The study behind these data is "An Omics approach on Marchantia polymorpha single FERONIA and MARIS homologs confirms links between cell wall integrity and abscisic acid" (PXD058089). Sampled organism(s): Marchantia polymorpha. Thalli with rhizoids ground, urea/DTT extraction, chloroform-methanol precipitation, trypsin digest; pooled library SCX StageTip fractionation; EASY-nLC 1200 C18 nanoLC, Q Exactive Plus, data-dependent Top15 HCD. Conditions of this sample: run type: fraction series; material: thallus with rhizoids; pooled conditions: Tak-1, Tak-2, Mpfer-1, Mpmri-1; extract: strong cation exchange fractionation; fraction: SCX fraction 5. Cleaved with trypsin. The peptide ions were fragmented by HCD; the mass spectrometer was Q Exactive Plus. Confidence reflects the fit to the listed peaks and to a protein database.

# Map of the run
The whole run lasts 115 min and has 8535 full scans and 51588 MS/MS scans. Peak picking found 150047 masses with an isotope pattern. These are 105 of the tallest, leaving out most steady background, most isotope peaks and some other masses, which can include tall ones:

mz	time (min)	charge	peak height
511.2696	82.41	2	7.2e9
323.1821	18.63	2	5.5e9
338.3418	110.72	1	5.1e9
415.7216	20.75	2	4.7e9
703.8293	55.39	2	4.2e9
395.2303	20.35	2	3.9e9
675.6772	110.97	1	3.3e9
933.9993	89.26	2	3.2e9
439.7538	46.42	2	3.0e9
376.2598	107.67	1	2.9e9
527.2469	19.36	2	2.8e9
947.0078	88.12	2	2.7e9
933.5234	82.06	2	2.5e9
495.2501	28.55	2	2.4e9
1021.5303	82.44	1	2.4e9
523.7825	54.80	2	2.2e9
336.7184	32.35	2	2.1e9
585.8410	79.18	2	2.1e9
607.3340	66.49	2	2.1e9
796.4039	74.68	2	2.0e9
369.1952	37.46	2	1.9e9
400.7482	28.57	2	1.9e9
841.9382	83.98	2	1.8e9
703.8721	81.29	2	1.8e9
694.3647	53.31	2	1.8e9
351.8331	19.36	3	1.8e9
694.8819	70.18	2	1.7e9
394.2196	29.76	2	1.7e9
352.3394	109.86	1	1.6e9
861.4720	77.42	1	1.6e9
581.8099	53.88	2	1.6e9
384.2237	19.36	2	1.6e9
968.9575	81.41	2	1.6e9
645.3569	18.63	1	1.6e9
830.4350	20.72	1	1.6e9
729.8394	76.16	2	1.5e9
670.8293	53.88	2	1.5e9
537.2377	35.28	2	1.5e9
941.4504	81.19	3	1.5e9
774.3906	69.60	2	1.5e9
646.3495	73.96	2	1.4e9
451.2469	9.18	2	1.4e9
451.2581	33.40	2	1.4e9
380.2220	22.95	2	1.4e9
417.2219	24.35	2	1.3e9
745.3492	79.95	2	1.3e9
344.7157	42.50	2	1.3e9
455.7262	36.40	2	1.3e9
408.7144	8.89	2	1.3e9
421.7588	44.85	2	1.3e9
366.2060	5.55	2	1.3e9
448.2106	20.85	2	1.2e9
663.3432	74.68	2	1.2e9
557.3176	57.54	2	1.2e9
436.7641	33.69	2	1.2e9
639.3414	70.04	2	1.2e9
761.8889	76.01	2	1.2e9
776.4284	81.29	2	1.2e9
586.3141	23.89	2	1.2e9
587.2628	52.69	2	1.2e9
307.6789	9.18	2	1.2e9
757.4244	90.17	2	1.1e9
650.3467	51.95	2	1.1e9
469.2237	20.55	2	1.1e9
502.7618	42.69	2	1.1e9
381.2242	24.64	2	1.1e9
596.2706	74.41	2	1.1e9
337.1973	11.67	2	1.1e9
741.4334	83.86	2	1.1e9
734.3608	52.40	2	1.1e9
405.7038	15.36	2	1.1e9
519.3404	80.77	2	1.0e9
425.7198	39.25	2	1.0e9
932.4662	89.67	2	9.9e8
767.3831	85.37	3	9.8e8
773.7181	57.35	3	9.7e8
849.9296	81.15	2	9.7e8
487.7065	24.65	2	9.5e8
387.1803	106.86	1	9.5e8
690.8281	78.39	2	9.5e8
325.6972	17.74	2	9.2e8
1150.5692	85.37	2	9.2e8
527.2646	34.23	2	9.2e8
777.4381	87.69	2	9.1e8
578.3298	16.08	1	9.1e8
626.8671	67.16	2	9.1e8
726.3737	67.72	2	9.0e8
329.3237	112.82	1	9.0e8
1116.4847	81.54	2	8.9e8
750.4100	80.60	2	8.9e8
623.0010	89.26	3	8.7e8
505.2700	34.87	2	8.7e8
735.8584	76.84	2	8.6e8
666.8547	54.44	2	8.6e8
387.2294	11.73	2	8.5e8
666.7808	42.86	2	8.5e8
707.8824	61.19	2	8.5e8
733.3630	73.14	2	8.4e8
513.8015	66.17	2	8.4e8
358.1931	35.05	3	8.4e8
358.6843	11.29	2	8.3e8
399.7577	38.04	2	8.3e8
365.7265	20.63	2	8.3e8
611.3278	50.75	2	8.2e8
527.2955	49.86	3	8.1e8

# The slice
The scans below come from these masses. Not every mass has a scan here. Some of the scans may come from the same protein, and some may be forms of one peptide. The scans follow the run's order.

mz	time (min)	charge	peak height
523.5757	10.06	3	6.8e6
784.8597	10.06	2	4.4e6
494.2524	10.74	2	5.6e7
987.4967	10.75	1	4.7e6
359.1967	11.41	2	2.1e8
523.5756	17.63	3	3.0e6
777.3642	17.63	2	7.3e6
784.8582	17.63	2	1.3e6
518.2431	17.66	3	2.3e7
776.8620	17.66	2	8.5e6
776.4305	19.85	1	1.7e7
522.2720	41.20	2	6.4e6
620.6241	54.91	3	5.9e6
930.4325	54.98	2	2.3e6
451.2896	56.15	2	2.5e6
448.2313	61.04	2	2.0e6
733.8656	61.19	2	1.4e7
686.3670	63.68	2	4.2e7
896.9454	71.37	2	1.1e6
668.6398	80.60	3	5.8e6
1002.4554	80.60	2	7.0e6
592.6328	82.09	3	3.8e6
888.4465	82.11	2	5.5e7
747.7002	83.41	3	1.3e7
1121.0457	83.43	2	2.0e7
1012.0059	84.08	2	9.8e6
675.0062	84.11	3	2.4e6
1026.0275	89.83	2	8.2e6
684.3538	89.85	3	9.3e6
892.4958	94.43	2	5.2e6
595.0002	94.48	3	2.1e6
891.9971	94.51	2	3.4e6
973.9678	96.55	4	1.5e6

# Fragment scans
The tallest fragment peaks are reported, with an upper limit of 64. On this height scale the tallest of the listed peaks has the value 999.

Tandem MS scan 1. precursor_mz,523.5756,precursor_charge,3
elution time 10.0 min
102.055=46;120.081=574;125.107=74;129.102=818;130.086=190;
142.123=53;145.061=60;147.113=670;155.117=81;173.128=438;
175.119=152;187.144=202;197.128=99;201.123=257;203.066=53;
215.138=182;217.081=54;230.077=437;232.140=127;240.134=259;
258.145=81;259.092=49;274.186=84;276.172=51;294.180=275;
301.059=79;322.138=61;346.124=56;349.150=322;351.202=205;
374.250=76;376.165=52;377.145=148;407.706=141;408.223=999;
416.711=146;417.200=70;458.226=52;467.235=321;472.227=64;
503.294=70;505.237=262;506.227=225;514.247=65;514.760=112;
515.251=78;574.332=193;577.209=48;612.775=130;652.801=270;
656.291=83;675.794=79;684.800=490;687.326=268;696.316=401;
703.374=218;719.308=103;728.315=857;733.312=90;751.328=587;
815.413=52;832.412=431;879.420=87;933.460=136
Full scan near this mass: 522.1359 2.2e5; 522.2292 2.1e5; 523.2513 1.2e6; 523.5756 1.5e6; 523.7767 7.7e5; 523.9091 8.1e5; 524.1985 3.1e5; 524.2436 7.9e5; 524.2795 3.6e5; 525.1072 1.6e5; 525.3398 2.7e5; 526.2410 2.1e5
Top candidate: LSGSSEEKPSSGM[+15.9949]EK
Confidence: almost certain, 99%
Also possible: none in contention
From: NADH:ubiquinone oxidoreductase intermediate-associated protein 30 domain-containing protein (AXG93_3658s1030, A0A176VM39)
Assignments: 728.315 y(14)^2, 129.102 y(1)-H2O, 147.113 y(1), 751.328 y(7), 684.800 y(13)^2, 173.128 a(2), 696.316 y(14)-CH4SO^2, 652.801 y(13)-CH4SO^2, 687.326 y(7)-CH4SO, 240.134 b(3)-H2O, 201.123 b(2), 130.086 y(1)-NH3, 612.775 y(11)^2, 719.308 y(14)-H2O^2, 733.312 y(7)-H2O, 879.420 y(8), 656.291 y(12)^2, 258.145 b(3), 675.794 y(13)-H2O^2, 346.124 SEE internal, 376.165 y(7)^2, 458.226 b(9)^2, 102.055 Imm-E

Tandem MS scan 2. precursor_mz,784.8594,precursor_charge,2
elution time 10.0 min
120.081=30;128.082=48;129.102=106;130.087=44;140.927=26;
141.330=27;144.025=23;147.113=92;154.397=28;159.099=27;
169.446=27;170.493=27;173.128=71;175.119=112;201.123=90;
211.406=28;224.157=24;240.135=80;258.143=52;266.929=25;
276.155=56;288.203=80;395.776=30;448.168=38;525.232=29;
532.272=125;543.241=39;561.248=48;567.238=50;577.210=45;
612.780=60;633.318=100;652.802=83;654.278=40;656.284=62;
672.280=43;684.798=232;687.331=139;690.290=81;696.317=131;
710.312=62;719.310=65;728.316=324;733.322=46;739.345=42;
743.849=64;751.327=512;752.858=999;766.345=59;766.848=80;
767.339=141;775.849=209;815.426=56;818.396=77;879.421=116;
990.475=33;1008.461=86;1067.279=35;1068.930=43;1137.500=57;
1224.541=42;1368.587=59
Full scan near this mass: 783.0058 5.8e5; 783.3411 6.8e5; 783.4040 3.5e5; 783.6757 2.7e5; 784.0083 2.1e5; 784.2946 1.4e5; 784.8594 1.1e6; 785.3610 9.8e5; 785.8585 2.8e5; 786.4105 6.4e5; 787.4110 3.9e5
Same neutral mass as scan 1, in a different charge state and at about the same time. Shared peaks include that scan's b(3), y(1), y(7), y(8), y(11)^2, y(12)^2, y(13)^2 and y(14)^2.
Top candidate: LSGSSEEKPSSGM[+15.9949]EK
Confidence: almost certain, 99%
Also possible: none in contention
From: NADH:ubiquinone oxidoreductase intermediate-associated protein 30 domain-containing protein (AXG93_3658s1030, A0A176VM39)
Assignments: 752.858 precursor-CH4SO^2, 751.327 y(7), 728.316 y(14)^2, 684.798 y(13)^2, 775.849 precursor-H2O^2, 687.331 y(7)-CH4SO, 696.317 y(14)-CH4SO^2, 879.421 y(8), 129.102 y(1)-H2O, 147.113 y(1), 201.123 b(2), 1008.461 y(9), 652.802 y(13)-CH4SO^2, 690.290 b(7), 240.135 b(3)-H2O, 818.396 b(8), 173.128 a(2), 719.310 y(14)-H2O^2, 656.284 y(12)^2, 612.780 y(11)^2, 1368.587 y(13), 1137.500 y(10), 276.155 y(2), 815.426 y(8)-CH4SO, 258.143 b(3), 567.238 y(5), 561.248 b(6), 733.322 y(7)-H2O, 130.087 y(1)-NH3, 672.280 b(7)-H2O, 1224.541 y(11), 654.278 y(6), 543.241 b(6)-H2O

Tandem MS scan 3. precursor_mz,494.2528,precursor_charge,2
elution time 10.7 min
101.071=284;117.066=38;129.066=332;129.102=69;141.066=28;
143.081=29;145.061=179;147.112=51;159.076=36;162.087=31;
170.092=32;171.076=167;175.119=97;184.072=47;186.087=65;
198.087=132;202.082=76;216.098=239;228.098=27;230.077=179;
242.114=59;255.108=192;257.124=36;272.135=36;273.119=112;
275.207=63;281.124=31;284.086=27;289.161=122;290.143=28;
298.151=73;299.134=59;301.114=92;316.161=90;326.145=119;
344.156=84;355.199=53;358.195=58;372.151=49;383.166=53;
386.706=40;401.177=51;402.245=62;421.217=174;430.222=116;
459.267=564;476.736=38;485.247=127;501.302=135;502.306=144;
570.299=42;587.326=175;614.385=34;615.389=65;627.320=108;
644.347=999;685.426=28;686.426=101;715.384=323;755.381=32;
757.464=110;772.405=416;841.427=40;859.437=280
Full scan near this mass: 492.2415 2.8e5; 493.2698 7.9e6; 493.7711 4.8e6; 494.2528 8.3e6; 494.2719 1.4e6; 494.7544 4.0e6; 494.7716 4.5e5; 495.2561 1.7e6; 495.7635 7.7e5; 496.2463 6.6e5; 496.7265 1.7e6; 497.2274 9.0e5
Top candidate: GASGAGQGLNR
Confidence: almost certain, 99%
Also possible: none in contention
From: Uncharacterized protein (AXG93_3841s1040, A0A176VZG1)
Assignments: 644.347 y(6), 459.267 y(4), 772.405 y(8), 129.066 b(2), 715.384 y(7), 101.071 a(2), 859.437 y(9), 216.098 b(3), 255.108 b(4)-H2O, 145.061 SG internal, 587.326 y(5), 421.217 y(9)-H2O^2, 198.087 b(3)-H2O, 485.247 precursor-H2O^2, 289.161 y(2), 326.145 b(5)-H2O, 430.222 y(9)^2, 273.119 b(4), 627.320 y(6)-NH3, 175.119 y(1), 316.161 a(5), 344.156 b(5), 186.087 GQ internal, 402.245 y(3), 358.195 y(7)^2, 383.166 b(6)-H2O, 401.177 b(6), 570.299 y(5)-NH3, 386.706 y(8)^2, 841.427 y(9)-H2O, 117.066 SG-CO internal, 257.124 AGQ internal, 159.076 AS internal, 272.135 y(2)-NH3, 755.381 y(8)-NH3, 141.066 AS-H2O internal
Likely co-fragmented peptide: NDAALPEKK, charge 2, m/z 493.27; its peaks: 147.112 y(1), 230.077 b(2), 275.207 y(2), 301.114 b(3), 372.151 b(4), 501.302 y(4), 614.385 y(5), 685.426 y(6)

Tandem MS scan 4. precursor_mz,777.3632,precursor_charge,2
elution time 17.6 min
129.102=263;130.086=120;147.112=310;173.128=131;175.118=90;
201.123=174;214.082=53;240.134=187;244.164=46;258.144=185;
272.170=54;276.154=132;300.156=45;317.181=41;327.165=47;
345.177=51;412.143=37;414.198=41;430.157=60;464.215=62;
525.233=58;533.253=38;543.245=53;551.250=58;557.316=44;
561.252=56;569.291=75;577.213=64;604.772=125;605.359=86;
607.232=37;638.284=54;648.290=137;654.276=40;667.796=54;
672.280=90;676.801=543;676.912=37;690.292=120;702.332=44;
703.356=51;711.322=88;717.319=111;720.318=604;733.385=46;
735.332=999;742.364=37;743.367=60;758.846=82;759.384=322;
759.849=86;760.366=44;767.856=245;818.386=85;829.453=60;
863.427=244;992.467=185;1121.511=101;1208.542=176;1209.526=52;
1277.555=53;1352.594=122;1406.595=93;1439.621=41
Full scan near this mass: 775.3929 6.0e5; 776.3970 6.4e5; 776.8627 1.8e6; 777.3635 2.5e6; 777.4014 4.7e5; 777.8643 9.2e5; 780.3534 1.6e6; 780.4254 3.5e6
Top candidate: LSGSSEEKPSSGMEK via the M+1 peak
Confidence: almost certain, 99%
Also possible: none in contention
From: NADH:ubiquinone oxidoreductase intermediate-associated protein 30 domain-containing protein (AXG93_3658s1030, A0A176VM39)
Assignments: 735.332 y(7), 720.318 y(14)^2, 676.801 y(13)^2, 147.112 y(1), 129.102 y(1)-H2O, 767.856 precursor-H2O^2, 863.427 y(8), 240.134 b(3)-H2O, 258.144 b(3), 992.467 y(9), 1208.542 y(11), 201.123 b(2), 648.290 y(12)^2, 276.154 y(2), 173.128 a(2), 604.772 y(11)^2, 1352.594 y(13), 690.292 b(7), 130.086 y(1)-NH3, 717.319 y(7)-H2O, 1121.511 y(10), 1406.595 b(14), 672.280 b(7)-H2O, 818.386 b(8), 464.215 y(4), 551.250 y(5), 561.252 b(6), 667.796 y(13)-H2O^2, 638.284 y(6), 543.245 b(6)-H2O, 1277.555 b(13), 345.177 b(4), 327.165 b(4)-H2O, 414.198 b(5)-H2O, 1439.621 y(14), 317.181 a(4), 533.253 a(6)

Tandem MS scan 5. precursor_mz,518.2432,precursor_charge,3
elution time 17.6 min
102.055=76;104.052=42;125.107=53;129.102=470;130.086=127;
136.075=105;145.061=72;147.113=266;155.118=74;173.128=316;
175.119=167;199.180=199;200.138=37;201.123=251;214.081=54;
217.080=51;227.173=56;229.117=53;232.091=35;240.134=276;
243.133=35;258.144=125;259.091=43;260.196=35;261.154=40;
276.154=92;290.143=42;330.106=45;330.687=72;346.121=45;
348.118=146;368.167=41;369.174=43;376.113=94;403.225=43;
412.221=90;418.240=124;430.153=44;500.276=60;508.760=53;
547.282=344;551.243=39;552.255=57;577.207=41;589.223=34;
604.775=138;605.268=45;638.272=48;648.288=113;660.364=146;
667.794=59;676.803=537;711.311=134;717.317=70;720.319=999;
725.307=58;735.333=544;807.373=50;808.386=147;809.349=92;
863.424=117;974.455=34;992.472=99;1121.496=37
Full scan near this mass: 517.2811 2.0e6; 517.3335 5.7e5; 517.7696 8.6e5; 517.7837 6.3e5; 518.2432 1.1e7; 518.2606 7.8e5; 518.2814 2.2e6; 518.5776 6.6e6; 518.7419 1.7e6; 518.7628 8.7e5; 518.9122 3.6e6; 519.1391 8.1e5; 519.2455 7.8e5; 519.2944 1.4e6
Against scan 2, this peptide measures about 16.00 Da lighter. Recurring here: that scan's b(2), b(3), y(1) and y(2). Shifted by that mass: that scan's y(5) to 551.243, y(6) to 638.272, y(7) to 735.333, y(8) to 863.424, y(9) to 992.472.
Top candidate: LSGSSEEKPSSGMEK
Confidence: almost certain, 99%
Also possible: none in contention
From: NADH:ubiquinone oxidoreductase intermediate-associated protein 30 domain-containing protein (AXG93_3658s1030, A0A176VM39)
Assignments: 720.319 y(14)^2, 735.333 y(7), 676.803 y(13)^2, 129.102 y(1)-H2O, 173.128 a(2), 240.134 b(3)-H2O, 147.113 y(1), 201.123 b(2), 604.775 y(11)^2, 711.311 y(14)-H2O^2, 130.086 y(1)-NH3, 258.144 b(3), 863.424 y(8), 648.288 y(12)^2, 992.472 y(9), 276.154 y(2), 102.055 Imm-E, 145.061 SG internal, 717.317 y(7)-H2O, 667.794 y(13)-H2O^2, 552.255 y(10)-H2O^2, 214.081 SGS-H2O internal, 217.080 SE internal, 638.272 y(6), 346.121 SEE internal, 259.091 EE internal, 104.052 Imm-M, 368.167 y(7)^2, 551.243 y(5), 232.091 SGS internal, 974.455 y(9)-H2O, 589.223 PSSGME internal

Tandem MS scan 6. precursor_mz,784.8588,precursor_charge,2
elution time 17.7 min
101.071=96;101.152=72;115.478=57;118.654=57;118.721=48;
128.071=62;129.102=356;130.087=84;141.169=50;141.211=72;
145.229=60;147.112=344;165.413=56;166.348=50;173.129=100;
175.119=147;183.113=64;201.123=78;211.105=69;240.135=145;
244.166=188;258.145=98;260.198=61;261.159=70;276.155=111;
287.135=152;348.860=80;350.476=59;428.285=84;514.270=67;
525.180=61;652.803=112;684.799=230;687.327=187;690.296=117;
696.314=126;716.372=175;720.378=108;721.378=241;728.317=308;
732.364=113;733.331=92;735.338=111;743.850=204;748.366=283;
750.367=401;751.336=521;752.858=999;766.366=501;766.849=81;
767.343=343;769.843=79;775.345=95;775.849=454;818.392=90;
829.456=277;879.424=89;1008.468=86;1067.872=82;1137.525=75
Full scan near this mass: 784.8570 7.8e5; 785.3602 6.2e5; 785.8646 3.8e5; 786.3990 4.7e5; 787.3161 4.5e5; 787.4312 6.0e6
The same precursor as scan 2, but 8 min later. Recurring here: scan 2's y(1), y(2), y(7), y(8), y(9), y(10), y(13)^2 and y(14)^2.
Top candidate: LSGSSEEKPSSGM[+15.9949]EK
Confidence: almost certain, 99%
Also possible: none in contention
From: NADH:ubiquinone oxidoreductase intermediate-associated protein 30 domain-containing protein (AXG93_3658s1030, A0A176VM39)
Assignments: 752.858 precursor-CH4SO^2, 751.336 y(7), 775.849 precursor-H2O^2, 129.102 y(1)-H2O, 147.112 y(1), 728.317 y(14)^2, 684.799 y(13)^2, 687.327 y(7)-CH4SO, 240.135 b(3)-H2O, 696.314 y(14)-CH4SO^2, 690.296 b(7), 652.803 y(13)-CH4SO^2, 276.155 y(2), 173.129 a(2), 258.145 b(3), 733.331 y(7)-H2O, 818.392 b(8), 879.424 y(8), 1008.468 y(9), 130.087 y(1)-NH3, 201.123 b(2), 1137.525 y(10), 183.113 b(2)-H2O

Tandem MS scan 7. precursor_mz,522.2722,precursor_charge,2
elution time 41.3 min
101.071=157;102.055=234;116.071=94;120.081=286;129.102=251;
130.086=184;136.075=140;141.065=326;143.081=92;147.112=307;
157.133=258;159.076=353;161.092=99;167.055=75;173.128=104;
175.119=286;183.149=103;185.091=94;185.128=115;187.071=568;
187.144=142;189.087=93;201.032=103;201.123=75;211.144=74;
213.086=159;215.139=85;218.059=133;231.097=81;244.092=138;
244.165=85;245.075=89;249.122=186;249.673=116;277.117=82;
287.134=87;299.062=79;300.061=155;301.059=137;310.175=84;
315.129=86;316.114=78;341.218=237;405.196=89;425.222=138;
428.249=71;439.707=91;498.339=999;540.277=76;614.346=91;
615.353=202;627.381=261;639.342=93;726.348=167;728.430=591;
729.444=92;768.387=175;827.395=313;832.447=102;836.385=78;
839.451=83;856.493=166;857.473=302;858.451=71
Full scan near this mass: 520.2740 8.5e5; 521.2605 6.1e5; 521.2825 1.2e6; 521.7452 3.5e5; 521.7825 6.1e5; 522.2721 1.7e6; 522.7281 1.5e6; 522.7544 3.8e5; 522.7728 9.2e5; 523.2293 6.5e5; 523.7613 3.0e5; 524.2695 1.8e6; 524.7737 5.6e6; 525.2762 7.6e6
Top candidate: ADETEPLIR
Confidence: almost certain, 99%
Also possible: none in contention
From: Uncharacterized protein (AXG93_3841s1040, A0A176VZG1)
Assignments: 498.339 y(4), 728.430 y(6), 187.071 b(2), 159.076 a(2), 857.473 y(7), 175.119 y(1), 627.381 y(5), 102.055 Imm-E, 249.673 y(4)^2, 316.114 b(3)

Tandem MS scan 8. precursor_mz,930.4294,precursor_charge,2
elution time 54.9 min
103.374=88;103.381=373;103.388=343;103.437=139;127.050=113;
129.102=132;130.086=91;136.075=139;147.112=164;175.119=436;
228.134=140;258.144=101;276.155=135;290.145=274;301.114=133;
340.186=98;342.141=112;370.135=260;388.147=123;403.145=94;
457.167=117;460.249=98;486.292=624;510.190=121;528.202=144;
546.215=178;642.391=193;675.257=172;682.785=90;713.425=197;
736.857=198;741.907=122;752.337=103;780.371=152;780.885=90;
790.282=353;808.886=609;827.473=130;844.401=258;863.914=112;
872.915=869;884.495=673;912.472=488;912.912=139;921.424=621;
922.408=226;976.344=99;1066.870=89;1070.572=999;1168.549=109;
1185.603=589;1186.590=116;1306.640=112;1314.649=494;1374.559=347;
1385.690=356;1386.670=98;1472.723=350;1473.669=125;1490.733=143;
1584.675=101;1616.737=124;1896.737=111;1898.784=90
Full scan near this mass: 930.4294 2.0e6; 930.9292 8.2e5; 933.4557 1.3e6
Top candidate: N[+0.9840]GAGSSAEDWGNARPLEK
Confidence: almost certain, 99%
Also possible: none in contention
From: Uncharacterized protein (AXG93_3841s1040, A0A176VZG1)
Assignments: 1070.572 y(9), 872.915 y(17)^2, 884.495 y(8), 486.292 y(4), 921.424 precursor-H2O^2, 808.886 y(15)^2, 1185.603 y(10), 1314.649 y(11), 1385.690 y(12), 790.282 b(9), 1472.723 y(13), 1374.559 b(14), 370.135 b(5)-H2O, 844.401 y(16)^2, 736.857 y(13)^2, 713.425 y(6), 642.391 y(5), 546.215 b(7), 675.257 b(8), 147.112 y(1), 780.371 y(14)^2, 528.202 b(7)-H2O, 276.155 y(2), 301.114 b(4), 129.102 y(1)-H2O, 827.473 y(7), 388.147 b(5), 457.167 b(6)-H2O, 863.914 y(17)-H2O^2, 258.144 y(2)-H2O, 340.186 PLE internal, 403.145 SAED internal, 130.086 y(1)-NH3

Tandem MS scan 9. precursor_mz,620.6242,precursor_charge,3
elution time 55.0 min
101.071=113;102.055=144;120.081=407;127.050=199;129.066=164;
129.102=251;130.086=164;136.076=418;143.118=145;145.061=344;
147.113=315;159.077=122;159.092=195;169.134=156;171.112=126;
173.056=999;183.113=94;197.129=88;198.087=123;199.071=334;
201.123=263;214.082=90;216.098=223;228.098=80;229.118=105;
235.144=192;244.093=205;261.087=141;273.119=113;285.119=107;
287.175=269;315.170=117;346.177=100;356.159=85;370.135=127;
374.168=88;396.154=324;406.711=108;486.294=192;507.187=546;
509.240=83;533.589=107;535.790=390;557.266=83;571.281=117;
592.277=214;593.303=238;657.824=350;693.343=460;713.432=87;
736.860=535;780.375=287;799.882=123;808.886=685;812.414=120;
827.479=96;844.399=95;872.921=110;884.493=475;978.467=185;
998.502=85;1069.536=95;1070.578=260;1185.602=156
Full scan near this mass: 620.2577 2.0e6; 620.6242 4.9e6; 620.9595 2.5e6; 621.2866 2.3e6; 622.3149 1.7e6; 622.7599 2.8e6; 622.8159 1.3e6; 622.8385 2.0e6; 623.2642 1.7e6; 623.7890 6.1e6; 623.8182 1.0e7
The same neutral mass as scan 8, in a different charge state and at about the same time. The peaks in common include that scan's y(8), y(9), y(10), y(13)^2, y(14)^2, y(15)^2, y(16)^2 and y(17)^2.
Top candidate: N[+0.9840]GAGSSAEDWGNARPLEK
Confidence: almost certain, 99%
Also possible: none in contention
From: Uncharacterized protein (AXG93_3841s1040, A0A176VZG1)
Assignments: 173.056 b(2), 808.886 y(15)^2, 736.860 y(13)^2, 884.493 y(8), 693.343 y(12)^2, 535.790 y(9)^2, 657.824 y(11)^2, 145.061 a(2), 147.113 y(1), 780.375 y(14)^2, 1070.578 y(9), 129.102 y(1)-H2O, 593.303 y(10)^2, 216.098 a(3), 244.093 b(3), 159.092 Imm-W, 486.294 y(4), 129.066 GA internal, 130.086 y(1)-NH3, 1185.602 y(10), 102.055 Imm-E, 370.135 b(5)-H2O, 799.882 y(15)-H2O^2, 159.077 SA internal, 101.071 GA-CO internal, 273.119 GAGS internal, 872.921 y(17)^2, 827.479 y(7), 844.399 y(16)^2, 713.432 y(6)

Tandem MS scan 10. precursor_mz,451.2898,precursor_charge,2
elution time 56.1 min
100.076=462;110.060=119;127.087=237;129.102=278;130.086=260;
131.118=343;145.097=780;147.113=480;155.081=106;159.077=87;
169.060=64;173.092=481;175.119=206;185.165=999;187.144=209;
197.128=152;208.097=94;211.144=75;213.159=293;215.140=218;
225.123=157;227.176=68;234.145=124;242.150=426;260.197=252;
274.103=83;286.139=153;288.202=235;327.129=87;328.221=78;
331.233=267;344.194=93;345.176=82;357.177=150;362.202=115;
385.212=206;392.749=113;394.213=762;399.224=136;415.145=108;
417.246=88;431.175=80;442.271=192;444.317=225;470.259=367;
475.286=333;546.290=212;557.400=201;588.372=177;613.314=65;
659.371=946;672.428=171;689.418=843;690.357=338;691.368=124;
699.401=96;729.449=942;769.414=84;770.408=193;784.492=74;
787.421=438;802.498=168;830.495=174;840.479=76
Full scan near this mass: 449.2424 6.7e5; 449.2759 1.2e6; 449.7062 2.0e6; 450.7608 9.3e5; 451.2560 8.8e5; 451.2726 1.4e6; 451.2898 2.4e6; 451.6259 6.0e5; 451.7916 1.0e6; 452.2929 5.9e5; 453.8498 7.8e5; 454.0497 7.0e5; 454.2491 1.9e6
Top candidate: VLTLLQSK
Confidence: almost certain, 99%
Also possible: none in contention
From: NADH:ubiquinone oxidoreductase intermediate-associated protein 30 domain-containing protein (AXG93_3658s1030, A0A176VM39)
Assignments: 185.165 a(2), 689.418 y(6), 147.113 y(1), 475.286 y(4), 213.159 b(2), 129.102 y(1)-H2O, 130.086 y(1)-NH3, 588.372 y(5), 802.498 y(7), 234.145 y(2), 362.202 y(3), 392.749 y(7)-H2O^2, 344.194 y(3)-H2O, 345.176 y(3)-NH3, 328.221 LTL internal, 784.492 y(7)-H2O

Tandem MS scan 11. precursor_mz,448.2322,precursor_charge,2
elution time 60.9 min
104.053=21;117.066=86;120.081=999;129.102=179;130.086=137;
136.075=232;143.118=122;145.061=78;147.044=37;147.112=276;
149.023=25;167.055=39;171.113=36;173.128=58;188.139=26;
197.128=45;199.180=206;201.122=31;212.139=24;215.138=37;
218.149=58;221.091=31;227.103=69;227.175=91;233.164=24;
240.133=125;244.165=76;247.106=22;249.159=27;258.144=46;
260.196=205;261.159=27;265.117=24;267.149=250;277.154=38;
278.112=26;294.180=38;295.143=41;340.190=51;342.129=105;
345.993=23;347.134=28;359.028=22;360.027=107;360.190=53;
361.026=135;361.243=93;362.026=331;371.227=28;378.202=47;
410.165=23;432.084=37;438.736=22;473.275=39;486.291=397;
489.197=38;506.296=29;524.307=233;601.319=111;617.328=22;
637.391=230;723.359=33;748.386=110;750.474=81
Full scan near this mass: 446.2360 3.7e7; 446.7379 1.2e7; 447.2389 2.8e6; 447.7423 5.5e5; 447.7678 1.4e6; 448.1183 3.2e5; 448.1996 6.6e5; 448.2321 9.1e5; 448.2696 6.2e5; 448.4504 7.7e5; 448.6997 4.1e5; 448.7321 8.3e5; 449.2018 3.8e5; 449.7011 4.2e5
Top candidate: FFDPEIK
Confidence: almost certain, 98%
Also possible: none in contention
From: NADH:ubiquinone oxidoreductase intermediate-associated protein 30 domain-containing protein (AXG93_3658s1030, A0A176VM39)
Assignments: 120.081 Imm-F, 486.291 y(4), 147.112 y(1), 267.149 a(2), 260.196 y(2), 129.102 y(1)-H2O, 130.086 y(1)-NH3, 601.319 y(5), 748.386 y(6), 342.129 DPE internal, 227.103 PE internal, 295.143 b(2), 489.197 FDPE internal, 371.227 y(3)-H2O, 410.165 b(3)

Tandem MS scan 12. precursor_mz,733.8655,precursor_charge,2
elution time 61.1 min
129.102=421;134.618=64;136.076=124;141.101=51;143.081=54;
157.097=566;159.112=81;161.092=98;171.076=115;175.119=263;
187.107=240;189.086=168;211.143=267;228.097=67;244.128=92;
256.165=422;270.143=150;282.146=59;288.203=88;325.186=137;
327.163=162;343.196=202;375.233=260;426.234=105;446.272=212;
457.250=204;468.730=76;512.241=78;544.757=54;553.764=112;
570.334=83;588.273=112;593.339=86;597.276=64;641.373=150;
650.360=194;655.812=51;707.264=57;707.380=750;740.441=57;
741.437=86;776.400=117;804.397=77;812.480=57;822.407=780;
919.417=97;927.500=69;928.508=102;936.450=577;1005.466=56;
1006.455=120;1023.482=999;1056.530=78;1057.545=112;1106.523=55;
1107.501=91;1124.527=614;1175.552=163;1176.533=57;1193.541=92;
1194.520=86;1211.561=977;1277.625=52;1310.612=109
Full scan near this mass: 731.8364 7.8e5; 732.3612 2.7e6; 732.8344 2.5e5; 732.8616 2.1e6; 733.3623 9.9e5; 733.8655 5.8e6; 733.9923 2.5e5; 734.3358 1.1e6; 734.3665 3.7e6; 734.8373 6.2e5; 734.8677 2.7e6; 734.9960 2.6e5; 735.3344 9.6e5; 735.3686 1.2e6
Top candidate: GVVSTSNN[+0.9840]GGFASIR
Confidence: almost certain, 99%
Also possible: none in contention
From: NADH:ubiquinone oxidoreductase intermediate-associated protein 30 domain-containing protein (AXG93_3658s1030, A0A176VM39)
Assignments: 1023.482 y(10), 1211.561 y(12), 822.407 y(8), 707.380 y(7), 1124.527 y(11), 936.450 y(9), 157.097 b(2), 256.165 b(3), 129.102 a(2), 175.119 y(1), 375.233 y(3), 187.107 VS internal, 446.272 y(4), 343.196 b(4), 650.360 y(6), 189.086 ST internal, 325.186 b(4)-H2O, 1006.455 y(10)-NH3, 171.076 ST-H2O internal, 553.764 y(11)-H2O^2, 426.234 b(5)-H2O, 161.092 ST-CO internal, 919.417 y(9)-NH3, 1193.541 y(12)-H2O, 1107.501 y(11)-NH3, 288.203 y(2), 593.339 y(5), 159.112 VS-CO internal, 512.241 y(10)^2, 804.397 y(8)-H2O, 468.730 y(9)^2, 597.276 y(12)-H2O^2, 1005.466 y(10)-H2O, 1106.523 y(11)-H2O, 655.812 y(13)^2

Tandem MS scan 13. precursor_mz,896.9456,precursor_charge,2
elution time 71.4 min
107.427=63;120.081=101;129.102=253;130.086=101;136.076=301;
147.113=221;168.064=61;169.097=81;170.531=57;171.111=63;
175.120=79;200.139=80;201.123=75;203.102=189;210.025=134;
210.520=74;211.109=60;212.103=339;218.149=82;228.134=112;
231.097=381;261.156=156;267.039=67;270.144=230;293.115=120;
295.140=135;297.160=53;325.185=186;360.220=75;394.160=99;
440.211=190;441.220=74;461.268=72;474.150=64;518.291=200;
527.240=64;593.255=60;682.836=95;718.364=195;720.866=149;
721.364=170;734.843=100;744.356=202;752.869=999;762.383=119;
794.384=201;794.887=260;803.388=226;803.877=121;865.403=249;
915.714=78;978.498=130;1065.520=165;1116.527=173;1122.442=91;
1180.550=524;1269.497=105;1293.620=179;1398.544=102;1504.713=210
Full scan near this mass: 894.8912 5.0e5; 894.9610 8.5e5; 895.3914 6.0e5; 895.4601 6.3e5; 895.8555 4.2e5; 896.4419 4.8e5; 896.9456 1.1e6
Top candidate: VSTPNIDSLM[+15.9949]AEGTAAAK via the M+1 peak
Confidence: almost certain, 99%
Also possible: none in contention
From: Uncharacterized protein (AXG93_3841s1040, A0A176VZG1)
Assignments: 752.869 y(15)^2, 1180.550 y(12), 212.103 PN internal, 794.887 y(16)-NH3^2, 129.102 y(1)-H2O, 865.403 y(9), 270.144 b(3)-H2O, 803.388 y(16)^2, 147.113 y(1), 1504.713 y(15), 744.356 y(15)-NH3^2, 794.384 y(16)-H2O^2, 518.291 y(6), 718.364 y(8), 440.211 PNID internal, 325.185 PNI internal, 1293.620 y(13), 721.364 y(15)-CH4SO^2 iso1, 1065.520 y(11), 720.866 y(15)-CH4SO^2, 978.498 y(10), 228.134 NI internal, 130.086 y(1)-NH3, 218.149 y(2), 169.097 b(2)-H2O, 200.139 y(2)-H2O, 360.220 y(4), 201.123 y(2)-NH3, 461.268 y(5), 527.240 PNIDS internal

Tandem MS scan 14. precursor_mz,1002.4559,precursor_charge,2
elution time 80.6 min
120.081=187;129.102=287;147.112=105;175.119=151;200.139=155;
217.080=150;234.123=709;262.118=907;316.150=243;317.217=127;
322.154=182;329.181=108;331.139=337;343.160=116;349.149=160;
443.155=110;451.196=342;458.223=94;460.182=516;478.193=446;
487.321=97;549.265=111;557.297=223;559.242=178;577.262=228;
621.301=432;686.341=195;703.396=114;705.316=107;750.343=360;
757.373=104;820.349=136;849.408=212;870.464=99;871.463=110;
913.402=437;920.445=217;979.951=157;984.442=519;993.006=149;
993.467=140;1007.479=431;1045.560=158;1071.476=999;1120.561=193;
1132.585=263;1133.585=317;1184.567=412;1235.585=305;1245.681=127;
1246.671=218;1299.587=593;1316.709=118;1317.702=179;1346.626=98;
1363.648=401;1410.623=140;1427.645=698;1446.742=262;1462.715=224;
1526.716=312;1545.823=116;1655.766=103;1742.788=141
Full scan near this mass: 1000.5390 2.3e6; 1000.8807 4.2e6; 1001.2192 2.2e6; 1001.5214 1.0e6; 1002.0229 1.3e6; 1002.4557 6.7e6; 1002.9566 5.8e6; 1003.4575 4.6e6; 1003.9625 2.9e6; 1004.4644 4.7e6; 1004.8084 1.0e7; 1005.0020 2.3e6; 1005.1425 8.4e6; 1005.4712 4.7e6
Top candidate: NFSEVQDLSAYEGIEM[+15.9949]R
Confidence: almost certain, 99%
Also possible: none in contention
From: NADH:ubiquinone oxidoreductase intermediate-associated protein 30 domain-containing protein (AXG93_3658s1030, A0A176VM39)
Assignments: 1071.476 y(9), 262.118 b(2), 234.123 a(2), 1427.645 y(12), 1299.587 y(11), 984.442 y(8), 460.182 b(4)-H2O, 478.193 b(4), 913.402 y(7), 621.301 y(5), 1007.479 y(9)-CH4SO, 1184.567 y(10), 1363.648 y(12)-CH4SO, 750.343 y(6), 451.196 y(3), 331.139 b(3)-H2O, 1526.716 y(13), 1235.585 y(11)-CH4SO, 316.150 SEV internal, 577.262 b(5), 1462.715 y(13)-CH4SO, 920.445 y(8)-CH4SO, 849.408 y(7)-CH4SO, 686.341 y(6)-CH4SO, 1120.561 y(10)-CH4SO, 120.081 Imm-F, 322.154 y(2), 349.149 b(3), 175.119 y(1), 217.080 SE internal, 1742.788 y(15), 1410.623 y(12)-NH3, 820.349 b(7), 343.160 VQD internal, 549.265 a(5), 705.316 b(6), 1655.766 y(14)

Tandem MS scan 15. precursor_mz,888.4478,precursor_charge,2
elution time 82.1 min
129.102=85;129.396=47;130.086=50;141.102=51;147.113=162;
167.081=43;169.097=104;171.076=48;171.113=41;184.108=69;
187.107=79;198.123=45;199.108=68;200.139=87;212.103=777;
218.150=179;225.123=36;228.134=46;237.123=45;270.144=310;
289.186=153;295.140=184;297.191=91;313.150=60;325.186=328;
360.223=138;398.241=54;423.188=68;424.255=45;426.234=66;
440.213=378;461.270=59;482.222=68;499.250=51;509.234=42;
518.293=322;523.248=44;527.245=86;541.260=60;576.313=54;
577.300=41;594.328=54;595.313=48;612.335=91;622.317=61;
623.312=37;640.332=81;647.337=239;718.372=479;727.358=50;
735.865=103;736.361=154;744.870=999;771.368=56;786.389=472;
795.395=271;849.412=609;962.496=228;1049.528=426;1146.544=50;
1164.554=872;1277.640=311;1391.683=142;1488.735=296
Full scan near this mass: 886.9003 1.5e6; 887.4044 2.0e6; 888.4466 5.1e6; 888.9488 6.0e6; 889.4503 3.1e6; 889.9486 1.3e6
Top candidate: VSTPNIDSLMAEGTAAAK
Confidence: almost certain, 99%
Also possible: none in contention
From: Uncharacterized protein (AXG93_3841s1040, A0A176VZG1)
Assignments: 744.870 y(15)^2, 1164.554 y(12), 212.103 PN internal, 849.412 y(9), 718.372 y(8), 786.389 y(16)-H2O^2, 1049.528 y(11), 440.213 PNID internal, 325.186 PNI internal, 518.293 y(6), 1277.640 y(13), 270.144 b(3)-H2O, 1488.735 y(15), 795.395 y(16)^2, 647.337 y(7), 962.496 y(10), 295.140 TPN-H2O internal, 218.150 y(2), 147.113 y(1), 736.361 y(15)-NH3^2, 289.186 y(3), 1391.683 y(14), 360.223 y(4), 169.097 b(2)-H2O, 735.865 y(15)-H2O^2, 612.335 b(6), 200.139 y(2)-H2O, 527.245 PNIDS internal, 129.102 y(1)-H2O, 640.332 PNIDSL internal, 187.107 b(2), 184.108 PN-CO internal, 199.108 TP internal, 482.222 b(5)-NH3, 426.234 TPNI internal, 313.150 TPN internal, 461.270 y(5), 594.328 b(6)-H2O, 499.250 b(5), 130.086 y(1)-NH3, 727.358 b(7), 1146.544 y(12)-H2O, 595.313 b(6)-NH3, 228.134 NI internal, 171.113 TP-CO internal

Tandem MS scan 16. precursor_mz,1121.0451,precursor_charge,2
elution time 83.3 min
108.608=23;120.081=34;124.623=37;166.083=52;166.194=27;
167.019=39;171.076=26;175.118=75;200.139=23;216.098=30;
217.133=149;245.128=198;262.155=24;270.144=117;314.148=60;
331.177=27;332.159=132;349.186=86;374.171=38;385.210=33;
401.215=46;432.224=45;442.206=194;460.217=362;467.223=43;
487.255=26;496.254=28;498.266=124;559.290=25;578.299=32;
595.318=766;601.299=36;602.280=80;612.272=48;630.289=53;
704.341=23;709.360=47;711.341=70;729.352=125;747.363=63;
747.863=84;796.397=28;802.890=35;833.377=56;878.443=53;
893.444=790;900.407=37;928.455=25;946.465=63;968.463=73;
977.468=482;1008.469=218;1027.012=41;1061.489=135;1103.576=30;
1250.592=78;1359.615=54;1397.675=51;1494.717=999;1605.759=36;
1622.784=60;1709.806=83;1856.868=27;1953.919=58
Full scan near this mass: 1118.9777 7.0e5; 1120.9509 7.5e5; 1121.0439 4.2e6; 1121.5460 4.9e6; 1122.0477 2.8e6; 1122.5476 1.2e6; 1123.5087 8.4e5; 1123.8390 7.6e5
Top candidate: STVPFSQPFEIDPSNPPPER
Confidence: almost certain, 99%
Also possible: none in contention
From: NADH:ubiquinone oxidoreductase intermediate-associated protein 30 domain-containing protein (AXG93_3658s1030, A0A176VM39)
Assignments: 1494.717 y(13), 893.444 y(8), 595.318 y(5), 977.468 y(17)^2, 460.217 PFSQ internal, 1008.469 y(9), 245.128 PF internal, 217.133 PF-CO internal, 332.159 PFS internal, 729.352 b(7)-H2O, 498.266 y(4), 270.144 b(3)-H2O, 747.863 y(13)^2, 1709.806 y(15), 602.280 PFEID internal, 1250.592 y(11), 175.118 y(1), 968.463 y(17)-H2O^2, 747.363 b(7), 1622.784 y(14), 314.148 PFS-H2O internal, 1953.919 y(17), 1397.675 y(12), 709.360 y(6), 401.215 y(3), 1027.012 y(18)^2, 374.171 PFE internal, 1605.759 y(14)-NH3, 601.299 b(6)-H2O, 802.890 y(14)-H2O^2, 120.081 Imm-F, 385.210 b(4), 578.299 y(5)-NH3, 216.098 SQ internal, 796.397 y(7), 1856.868 y(16), 487.255 PFEI internal, 171.076 b(2)-H2O, 704.341 PFSQPF internal

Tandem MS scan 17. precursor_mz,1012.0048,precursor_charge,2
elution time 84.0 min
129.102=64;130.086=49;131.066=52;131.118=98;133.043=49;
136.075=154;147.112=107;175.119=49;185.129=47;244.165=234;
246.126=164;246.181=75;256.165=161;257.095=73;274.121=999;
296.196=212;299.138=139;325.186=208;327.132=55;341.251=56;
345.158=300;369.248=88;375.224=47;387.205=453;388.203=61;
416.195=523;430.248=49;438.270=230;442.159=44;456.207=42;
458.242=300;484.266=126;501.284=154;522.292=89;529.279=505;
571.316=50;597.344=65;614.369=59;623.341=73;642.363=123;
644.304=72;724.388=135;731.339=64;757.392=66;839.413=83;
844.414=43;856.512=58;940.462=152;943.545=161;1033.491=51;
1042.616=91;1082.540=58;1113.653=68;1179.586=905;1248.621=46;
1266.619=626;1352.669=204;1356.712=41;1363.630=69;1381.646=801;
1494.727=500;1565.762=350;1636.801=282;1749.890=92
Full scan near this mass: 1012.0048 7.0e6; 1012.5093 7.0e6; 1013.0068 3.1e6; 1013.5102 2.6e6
Top candidate: IC[+57.0215]IAALDSPAATDTTFEVK
Confidence: almost certain, 99%
Also possible: none in contention
From: NADH:ubiquinone oxidoreductase intermediate-associated protein 30 domain-containing protein (AXG93_3658s1030, A0A176VM39)
Assignments: 274.121 b(2), 1179.586 y(11), 1381.646 y(13), 1266.619 y(12), 416.195 C[+57.0215]IAA internal, 529.279 b(5), 1494.727 y(14), 387.205 b(3), 1565.762 y(15), 345.158 C[+57.0215]IA internal, 458.242 b(4), 1636.801 y(16), 246.126 a(2), 256.165 IAA internal, 501.284 a(5), 940.462 y(8), 724.388 y(6), 642.363 b(6), 147.112 y(1), 1749.890 y(17), 522.292 y(4), 369.248 IAAL internal, 839.413 y(7), 246.181 y(2), 623.341 y(5), 1363.630 y(13)-H2O, 757.392 b(7), 129.102 y(1)-H2O, 614.369 a(6), 1082.540 y(10), 430.248 a(4), 130.086 y(1)-NH3, 133.043 Imm-C(cam), 375.224 y(3), 185.129 IA internal, 844.414 b(8), 456.207 PAATD internal

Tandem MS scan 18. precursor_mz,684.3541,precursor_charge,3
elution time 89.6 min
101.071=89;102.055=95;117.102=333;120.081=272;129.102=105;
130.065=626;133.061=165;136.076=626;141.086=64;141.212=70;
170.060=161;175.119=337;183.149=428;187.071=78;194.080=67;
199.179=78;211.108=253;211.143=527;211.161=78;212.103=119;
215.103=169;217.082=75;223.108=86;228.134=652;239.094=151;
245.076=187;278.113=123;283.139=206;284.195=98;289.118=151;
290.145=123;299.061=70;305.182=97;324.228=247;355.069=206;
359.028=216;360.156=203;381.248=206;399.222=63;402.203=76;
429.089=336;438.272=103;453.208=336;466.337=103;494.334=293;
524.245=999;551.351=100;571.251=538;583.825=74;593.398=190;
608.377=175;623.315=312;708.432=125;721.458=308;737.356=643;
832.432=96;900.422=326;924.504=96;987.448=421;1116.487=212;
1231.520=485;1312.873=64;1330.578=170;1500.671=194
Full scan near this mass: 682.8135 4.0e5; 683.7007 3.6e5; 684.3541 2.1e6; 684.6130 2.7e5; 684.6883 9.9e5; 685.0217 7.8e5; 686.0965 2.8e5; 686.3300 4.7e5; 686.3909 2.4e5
Top candidate: VQPIIGLVDESYNVAYDR
Confidence: almost certain, 99%
Also possible: none in contention
From: Uncharacterized protein (AXG93_3841s1040, A0A176VZG1)
Assignments: 524.245 y(4), 228.134 b(2), 737.356 y(6), 136.076 Imm-Y, 211.143 PI internal, 1231.520 y(10), 183.149 PI-CO internal, 987.448 y(8), 175.119 y(1), 453.208 y(3), 900.422 y(7), 623.315 y(5), 721.458 b(7), 494.334 PIIGL internal, 211.108 b(2)-NH3, 324.228 PII internal, 1116.487 y(9), 381.248 PIIG internal, 593.398 PIIGLV internal, 245.076 DE internal, 608.377 b(6), 1330.578 y(11), 215.103 VD internal, 290.145 y(2), 278.113 YN internal, 438.272 b(4), 551.351 b(5), 284.195 IIG internal, 102.055 Imm-E, 101.071 Imm-Q, 217.082 ES internal

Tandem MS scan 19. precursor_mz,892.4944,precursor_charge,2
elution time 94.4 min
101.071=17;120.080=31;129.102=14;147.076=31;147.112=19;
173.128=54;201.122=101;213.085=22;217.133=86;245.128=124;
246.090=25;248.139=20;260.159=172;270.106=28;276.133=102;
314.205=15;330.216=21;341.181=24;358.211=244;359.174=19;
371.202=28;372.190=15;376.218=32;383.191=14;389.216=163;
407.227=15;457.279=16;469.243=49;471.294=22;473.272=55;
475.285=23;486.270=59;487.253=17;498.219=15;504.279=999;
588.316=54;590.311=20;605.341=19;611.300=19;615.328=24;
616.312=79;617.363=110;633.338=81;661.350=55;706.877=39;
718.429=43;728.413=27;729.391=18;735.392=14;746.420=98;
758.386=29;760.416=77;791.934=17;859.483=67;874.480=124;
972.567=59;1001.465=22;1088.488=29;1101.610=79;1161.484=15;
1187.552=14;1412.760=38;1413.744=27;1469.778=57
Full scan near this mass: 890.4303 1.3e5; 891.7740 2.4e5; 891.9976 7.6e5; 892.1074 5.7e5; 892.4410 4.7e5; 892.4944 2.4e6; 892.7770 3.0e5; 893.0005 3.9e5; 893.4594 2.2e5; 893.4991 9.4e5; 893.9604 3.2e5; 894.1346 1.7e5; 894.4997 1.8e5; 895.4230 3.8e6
Top candidate: SLLGPDVELVVADVTQK via the M+1 peak
Confidence: almost certain, 99%
Also possible: none in contention
From: NADH:ubiquinone oxidoreductase intermediate-associated protein 30 domain-containing protein (AXG93_3658s1030, A0A176VM39)
Assignments: 358.211 y(3)-H2O, 201.122 b(2), 1101.610 y(10), 760.416 y(7), 859.483 y(8), 972.567 y(9), 1469.778 y(14), 661.350 y(6), 173.128 a(2), 706.877 y(13)^2, 1412.760 y(13), 376.218 y(3), 270.106 GPD internal, 475.285 y(4), 590.311 y(5), 147.112 y(1), 791.934 y(15)^2, 101.071 Imm-Q, 457.279 y(4)-H2O, 314.205 b(3), 129.102 y(1)-H2O, 735.392 y(14)^2, 383.191 LGPD internal

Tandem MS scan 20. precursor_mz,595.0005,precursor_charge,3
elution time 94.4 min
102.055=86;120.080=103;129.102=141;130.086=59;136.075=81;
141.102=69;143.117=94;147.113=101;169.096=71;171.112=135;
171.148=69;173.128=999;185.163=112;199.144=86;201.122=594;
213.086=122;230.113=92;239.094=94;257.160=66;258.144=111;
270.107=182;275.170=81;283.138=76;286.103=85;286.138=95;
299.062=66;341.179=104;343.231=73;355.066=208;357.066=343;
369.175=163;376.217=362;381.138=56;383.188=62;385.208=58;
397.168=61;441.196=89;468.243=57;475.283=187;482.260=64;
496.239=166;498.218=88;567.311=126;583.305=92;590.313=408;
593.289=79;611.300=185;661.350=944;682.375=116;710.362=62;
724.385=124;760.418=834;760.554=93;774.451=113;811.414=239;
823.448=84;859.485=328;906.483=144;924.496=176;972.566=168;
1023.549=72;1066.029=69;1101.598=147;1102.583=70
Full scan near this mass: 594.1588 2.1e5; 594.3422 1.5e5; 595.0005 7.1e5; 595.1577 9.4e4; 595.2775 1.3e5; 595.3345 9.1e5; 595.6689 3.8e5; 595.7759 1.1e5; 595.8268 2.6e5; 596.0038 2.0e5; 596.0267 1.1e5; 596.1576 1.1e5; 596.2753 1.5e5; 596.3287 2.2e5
Top candidate: SLLGPDVELVVADVTQK
Confidence: almost certain, 99%
Also possible: none in contention
From: NADH:ubiquinone oxidoreductase intermediate-associated protein 30 domain-containing protein (AXG93_3658s1030, A0A176VM39)
Assignments: 173.128 a(2), 661.350 y(6), 760.418 y(7), 201.122 b(2), 590.313 y(5), 376.217 y(3), 859.485 y(8), 811.414 b(8), 475.283 y(4), 270.107 GPD internal, 924.496 b(9), 972.566 y(9), 369.175 GPDV internal, 1101.598 y(10), 906.483 b(9)-H2O, 129.102 y(1)-H2O, 171.112 LG internal, 213.086 PD internal, 682.375 b(7), 258.144 y(2)-NH3, 147.113 y(1), 286.138 VAD internal, 143.117 LG-CO internal, 583.305 b(6), 230.113 TQ internal, 441.196 PDVE internal, 199.144 VV internal, 102.055 Imm-E, 275.170 y(2), 171.148 VV-CO internal, 257.160 y(2)-H2O, 383.188 LGPD internal, 130.086 y(1)-NH3, 385.208 VVAD internal

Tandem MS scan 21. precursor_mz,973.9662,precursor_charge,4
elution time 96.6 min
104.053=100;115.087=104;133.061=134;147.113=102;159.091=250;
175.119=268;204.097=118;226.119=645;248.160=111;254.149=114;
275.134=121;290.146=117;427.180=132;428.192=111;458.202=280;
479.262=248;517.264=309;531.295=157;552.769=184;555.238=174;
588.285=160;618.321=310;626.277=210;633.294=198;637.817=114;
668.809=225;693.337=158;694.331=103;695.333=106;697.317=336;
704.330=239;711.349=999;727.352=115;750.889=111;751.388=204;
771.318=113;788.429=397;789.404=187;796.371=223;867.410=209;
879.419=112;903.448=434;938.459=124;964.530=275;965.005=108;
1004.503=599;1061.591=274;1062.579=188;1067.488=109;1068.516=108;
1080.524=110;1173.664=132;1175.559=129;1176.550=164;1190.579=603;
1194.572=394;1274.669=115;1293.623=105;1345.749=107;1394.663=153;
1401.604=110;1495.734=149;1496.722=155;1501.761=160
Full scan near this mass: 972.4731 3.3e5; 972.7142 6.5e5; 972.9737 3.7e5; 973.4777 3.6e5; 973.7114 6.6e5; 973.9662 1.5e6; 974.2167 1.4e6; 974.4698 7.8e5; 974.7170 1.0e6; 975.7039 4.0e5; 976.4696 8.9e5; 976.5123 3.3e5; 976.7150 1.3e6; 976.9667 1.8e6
Top candidate: no reliable match

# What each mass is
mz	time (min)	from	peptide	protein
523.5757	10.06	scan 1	LSGSSEEKPSSGM[+15.9949]EK	NADH:ubiquinone oxidoreductase intermediate-associated protein 30 domain-containing protein (A0A176VM39)
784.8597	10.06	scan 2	LSGSSEEKPSSGM[+15.9949]EK	NADH:ubiquinone oxidoreductase intermediate-associated protein 30 domain-containing protein (A0A176VM39)
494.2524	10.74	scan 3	GASGAGQGLNR	Uncharacterized protein (A0A176VZG1)
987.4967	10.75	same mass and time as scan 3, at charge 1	GASGAGQGLNR	Uncharacterized protein (A0A176VZG1)
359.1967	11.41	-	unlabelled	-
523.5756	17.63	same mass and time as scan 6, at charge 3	LSGSSEEKPSSGM[+15.9949]EK	NADH:ubiquinone oxidoreductase intermediate-associated protein 30 domain-containing protein (A0A176VM39)
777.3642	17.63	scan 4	LSGSSEEKPSSGMEK via the M+1 peak	NADH:ubiquinone oxidoreductase intermediate-associated protein 30 domain-containing protein (A0A176VM39)
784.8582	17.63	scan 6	LSGSSEEKPSSGM[+15.9949]EK	NADH:ubiquinone oxidoreductase intermediate-associated protein 30 domain-containing protein (A0A176VM39)
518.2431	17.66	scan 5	LSGSSEEKPSSGMEK	NADH:ubiquinone oxidoreductase intermediate-associated protein 30 domain-containing protein (A0A176VM39)
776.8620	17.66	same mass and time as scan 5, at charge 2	LSGSSEEKPSSGMEK	NADH:ubiquinone oxidoreductase intermediate-associated protein 30 domain-containing protein (A0A176VM39)
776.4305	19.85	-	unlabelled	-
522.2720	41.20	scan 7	ADETEPLIR	Uncharacterized protein (A0A176VZG1)
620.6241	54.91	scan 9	N[+0.9840]GAGSSAEDWGNARPLEK	Uncharacterized protein (A0A176VZG1)
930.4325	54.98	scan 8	N[+0.9840]GAGSSAEDWGNARPLEK	Uncharacterized protein (A0A176VZG1)
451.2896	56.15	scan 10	VLTLLQSK	NADH:ubiquinone oxidoreductase intermediate-associated protein 30 domain-containing protein (A0A176VM39)
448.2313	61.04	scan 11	FFDPEIK	NADH:ubiquinone oxidoreductase intermediate-associated protein 30 domain-containing protein (A0A176VM39)
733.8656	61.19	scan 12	GVVSTSNN[+0.9840]GGFASIR	NADH:ubiquinone oxidoreductase intermediate-associated protein 30 domain-containing protein (A0A176VM39)
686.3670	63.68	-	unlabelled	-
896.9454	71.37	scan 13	VSTPNIDSLM[+15.9949]AEGTAAAK via the M+1 peak	Uncharacterized protein (A0A176VZG1)
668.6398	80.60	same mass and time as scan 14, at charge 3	NFSEVQDLSAYEGIEM[+15.9949]R	NADH:ubiquinone oxidoreductase intermediate-associated protein 30 domain-containing protein (A0A176VM39)
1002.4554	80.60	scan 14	NFSEVQDLSAYEGIEM[+15.9949]R	NADH:ubiquinone oxidoreductase intermediate-associated protein 30 domain-containing protein (A0A176VM39)
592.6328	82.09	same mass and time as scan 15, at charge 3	VSTPNIDSLMAEGTAAAK	Uncharacterized protein (A0A176VZG1)
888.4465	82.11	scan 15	VSTPNIDSLMAEGTAAAK	Uncharacterized protein (A0A176VZG1)
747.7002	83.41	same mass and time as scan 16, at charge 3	STVPFSQPFEIDPSNPPPER	NADH:ubiquinone oxidoreductase intermediate-associated protein 30 domain-containing protein (A0A176VM39)
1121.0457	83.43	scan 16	STVPFSQPFEIDPSNPPPER	NADH:ubiquinone oxidoreductase intermediate-associated protein 30 domain-containing protein (A0A176VM39)
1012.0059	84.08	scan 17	IC[+57.0215]IAALDSPAATDTTFEVK	NADH:ubiquinone oxidoreductase intermediate-associated protein 30 domain-containing protein (A0A176VM39)
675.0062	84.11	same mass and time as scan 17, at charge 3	IC[+57.0215]IAALDSPAATDTTFEVK	NADH:ubiquinone oxidoreductase intermediate-associated protein 30 domain-containing protein (A0A176VM39)
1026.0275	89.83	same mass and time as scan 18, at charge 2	VQPIIGLVDESYNVAYDR	Uncharacterized protein (A0A176VZG1)
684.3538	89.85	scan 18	VQPIIGLVDESYNVAYDR	Uncharacterized protein (A0A176VZG1)
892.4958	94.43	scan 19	SLLGPDVELVVADVTQK via the M+1 peak	NADH:ubiquinone oxidoreductase intermediate-associated protein 30 domain-containing protein (A0A176VM39)
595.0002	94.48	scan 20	SLLGPDVELVVADVTQK	NADH:ubiquinone oxidoreductase intermediate-associated protein 30 domain-containing protein (A0A176VM39)
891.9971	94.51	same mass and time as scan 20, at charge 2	SLLGPDVELVVADVTQK	NADH:ubiquinone oxidoreductase intermediate-associated protein 30 domain-containing protein (A0A176VM39)
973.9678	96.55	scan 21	unlabelled	-

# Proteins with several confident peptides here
- Scans 1, 2, 4, 5, 6, 10, 11, 12, 14, 16, 17, 19 and 20: 8 peptides of NADH:ubiquinone oxidoreductase intermediate-associated protein 30 domain-containing protein (AXG93_3658s1030, A0A176VM39). These scans cover residues 112-126, 142-149, 165-181, 222-228, 306-320, 323-339 and 536-574 of its 601 residues.
- Scans 3, 7, 8, 9, 13, 15 and 18: 5 peptides of Uncharacterized protein (AXG93_3841s1040, A0A176VZG1). These scans cover residues 2-21, 50-67, 89-106 and 368-385 of its 475 residues.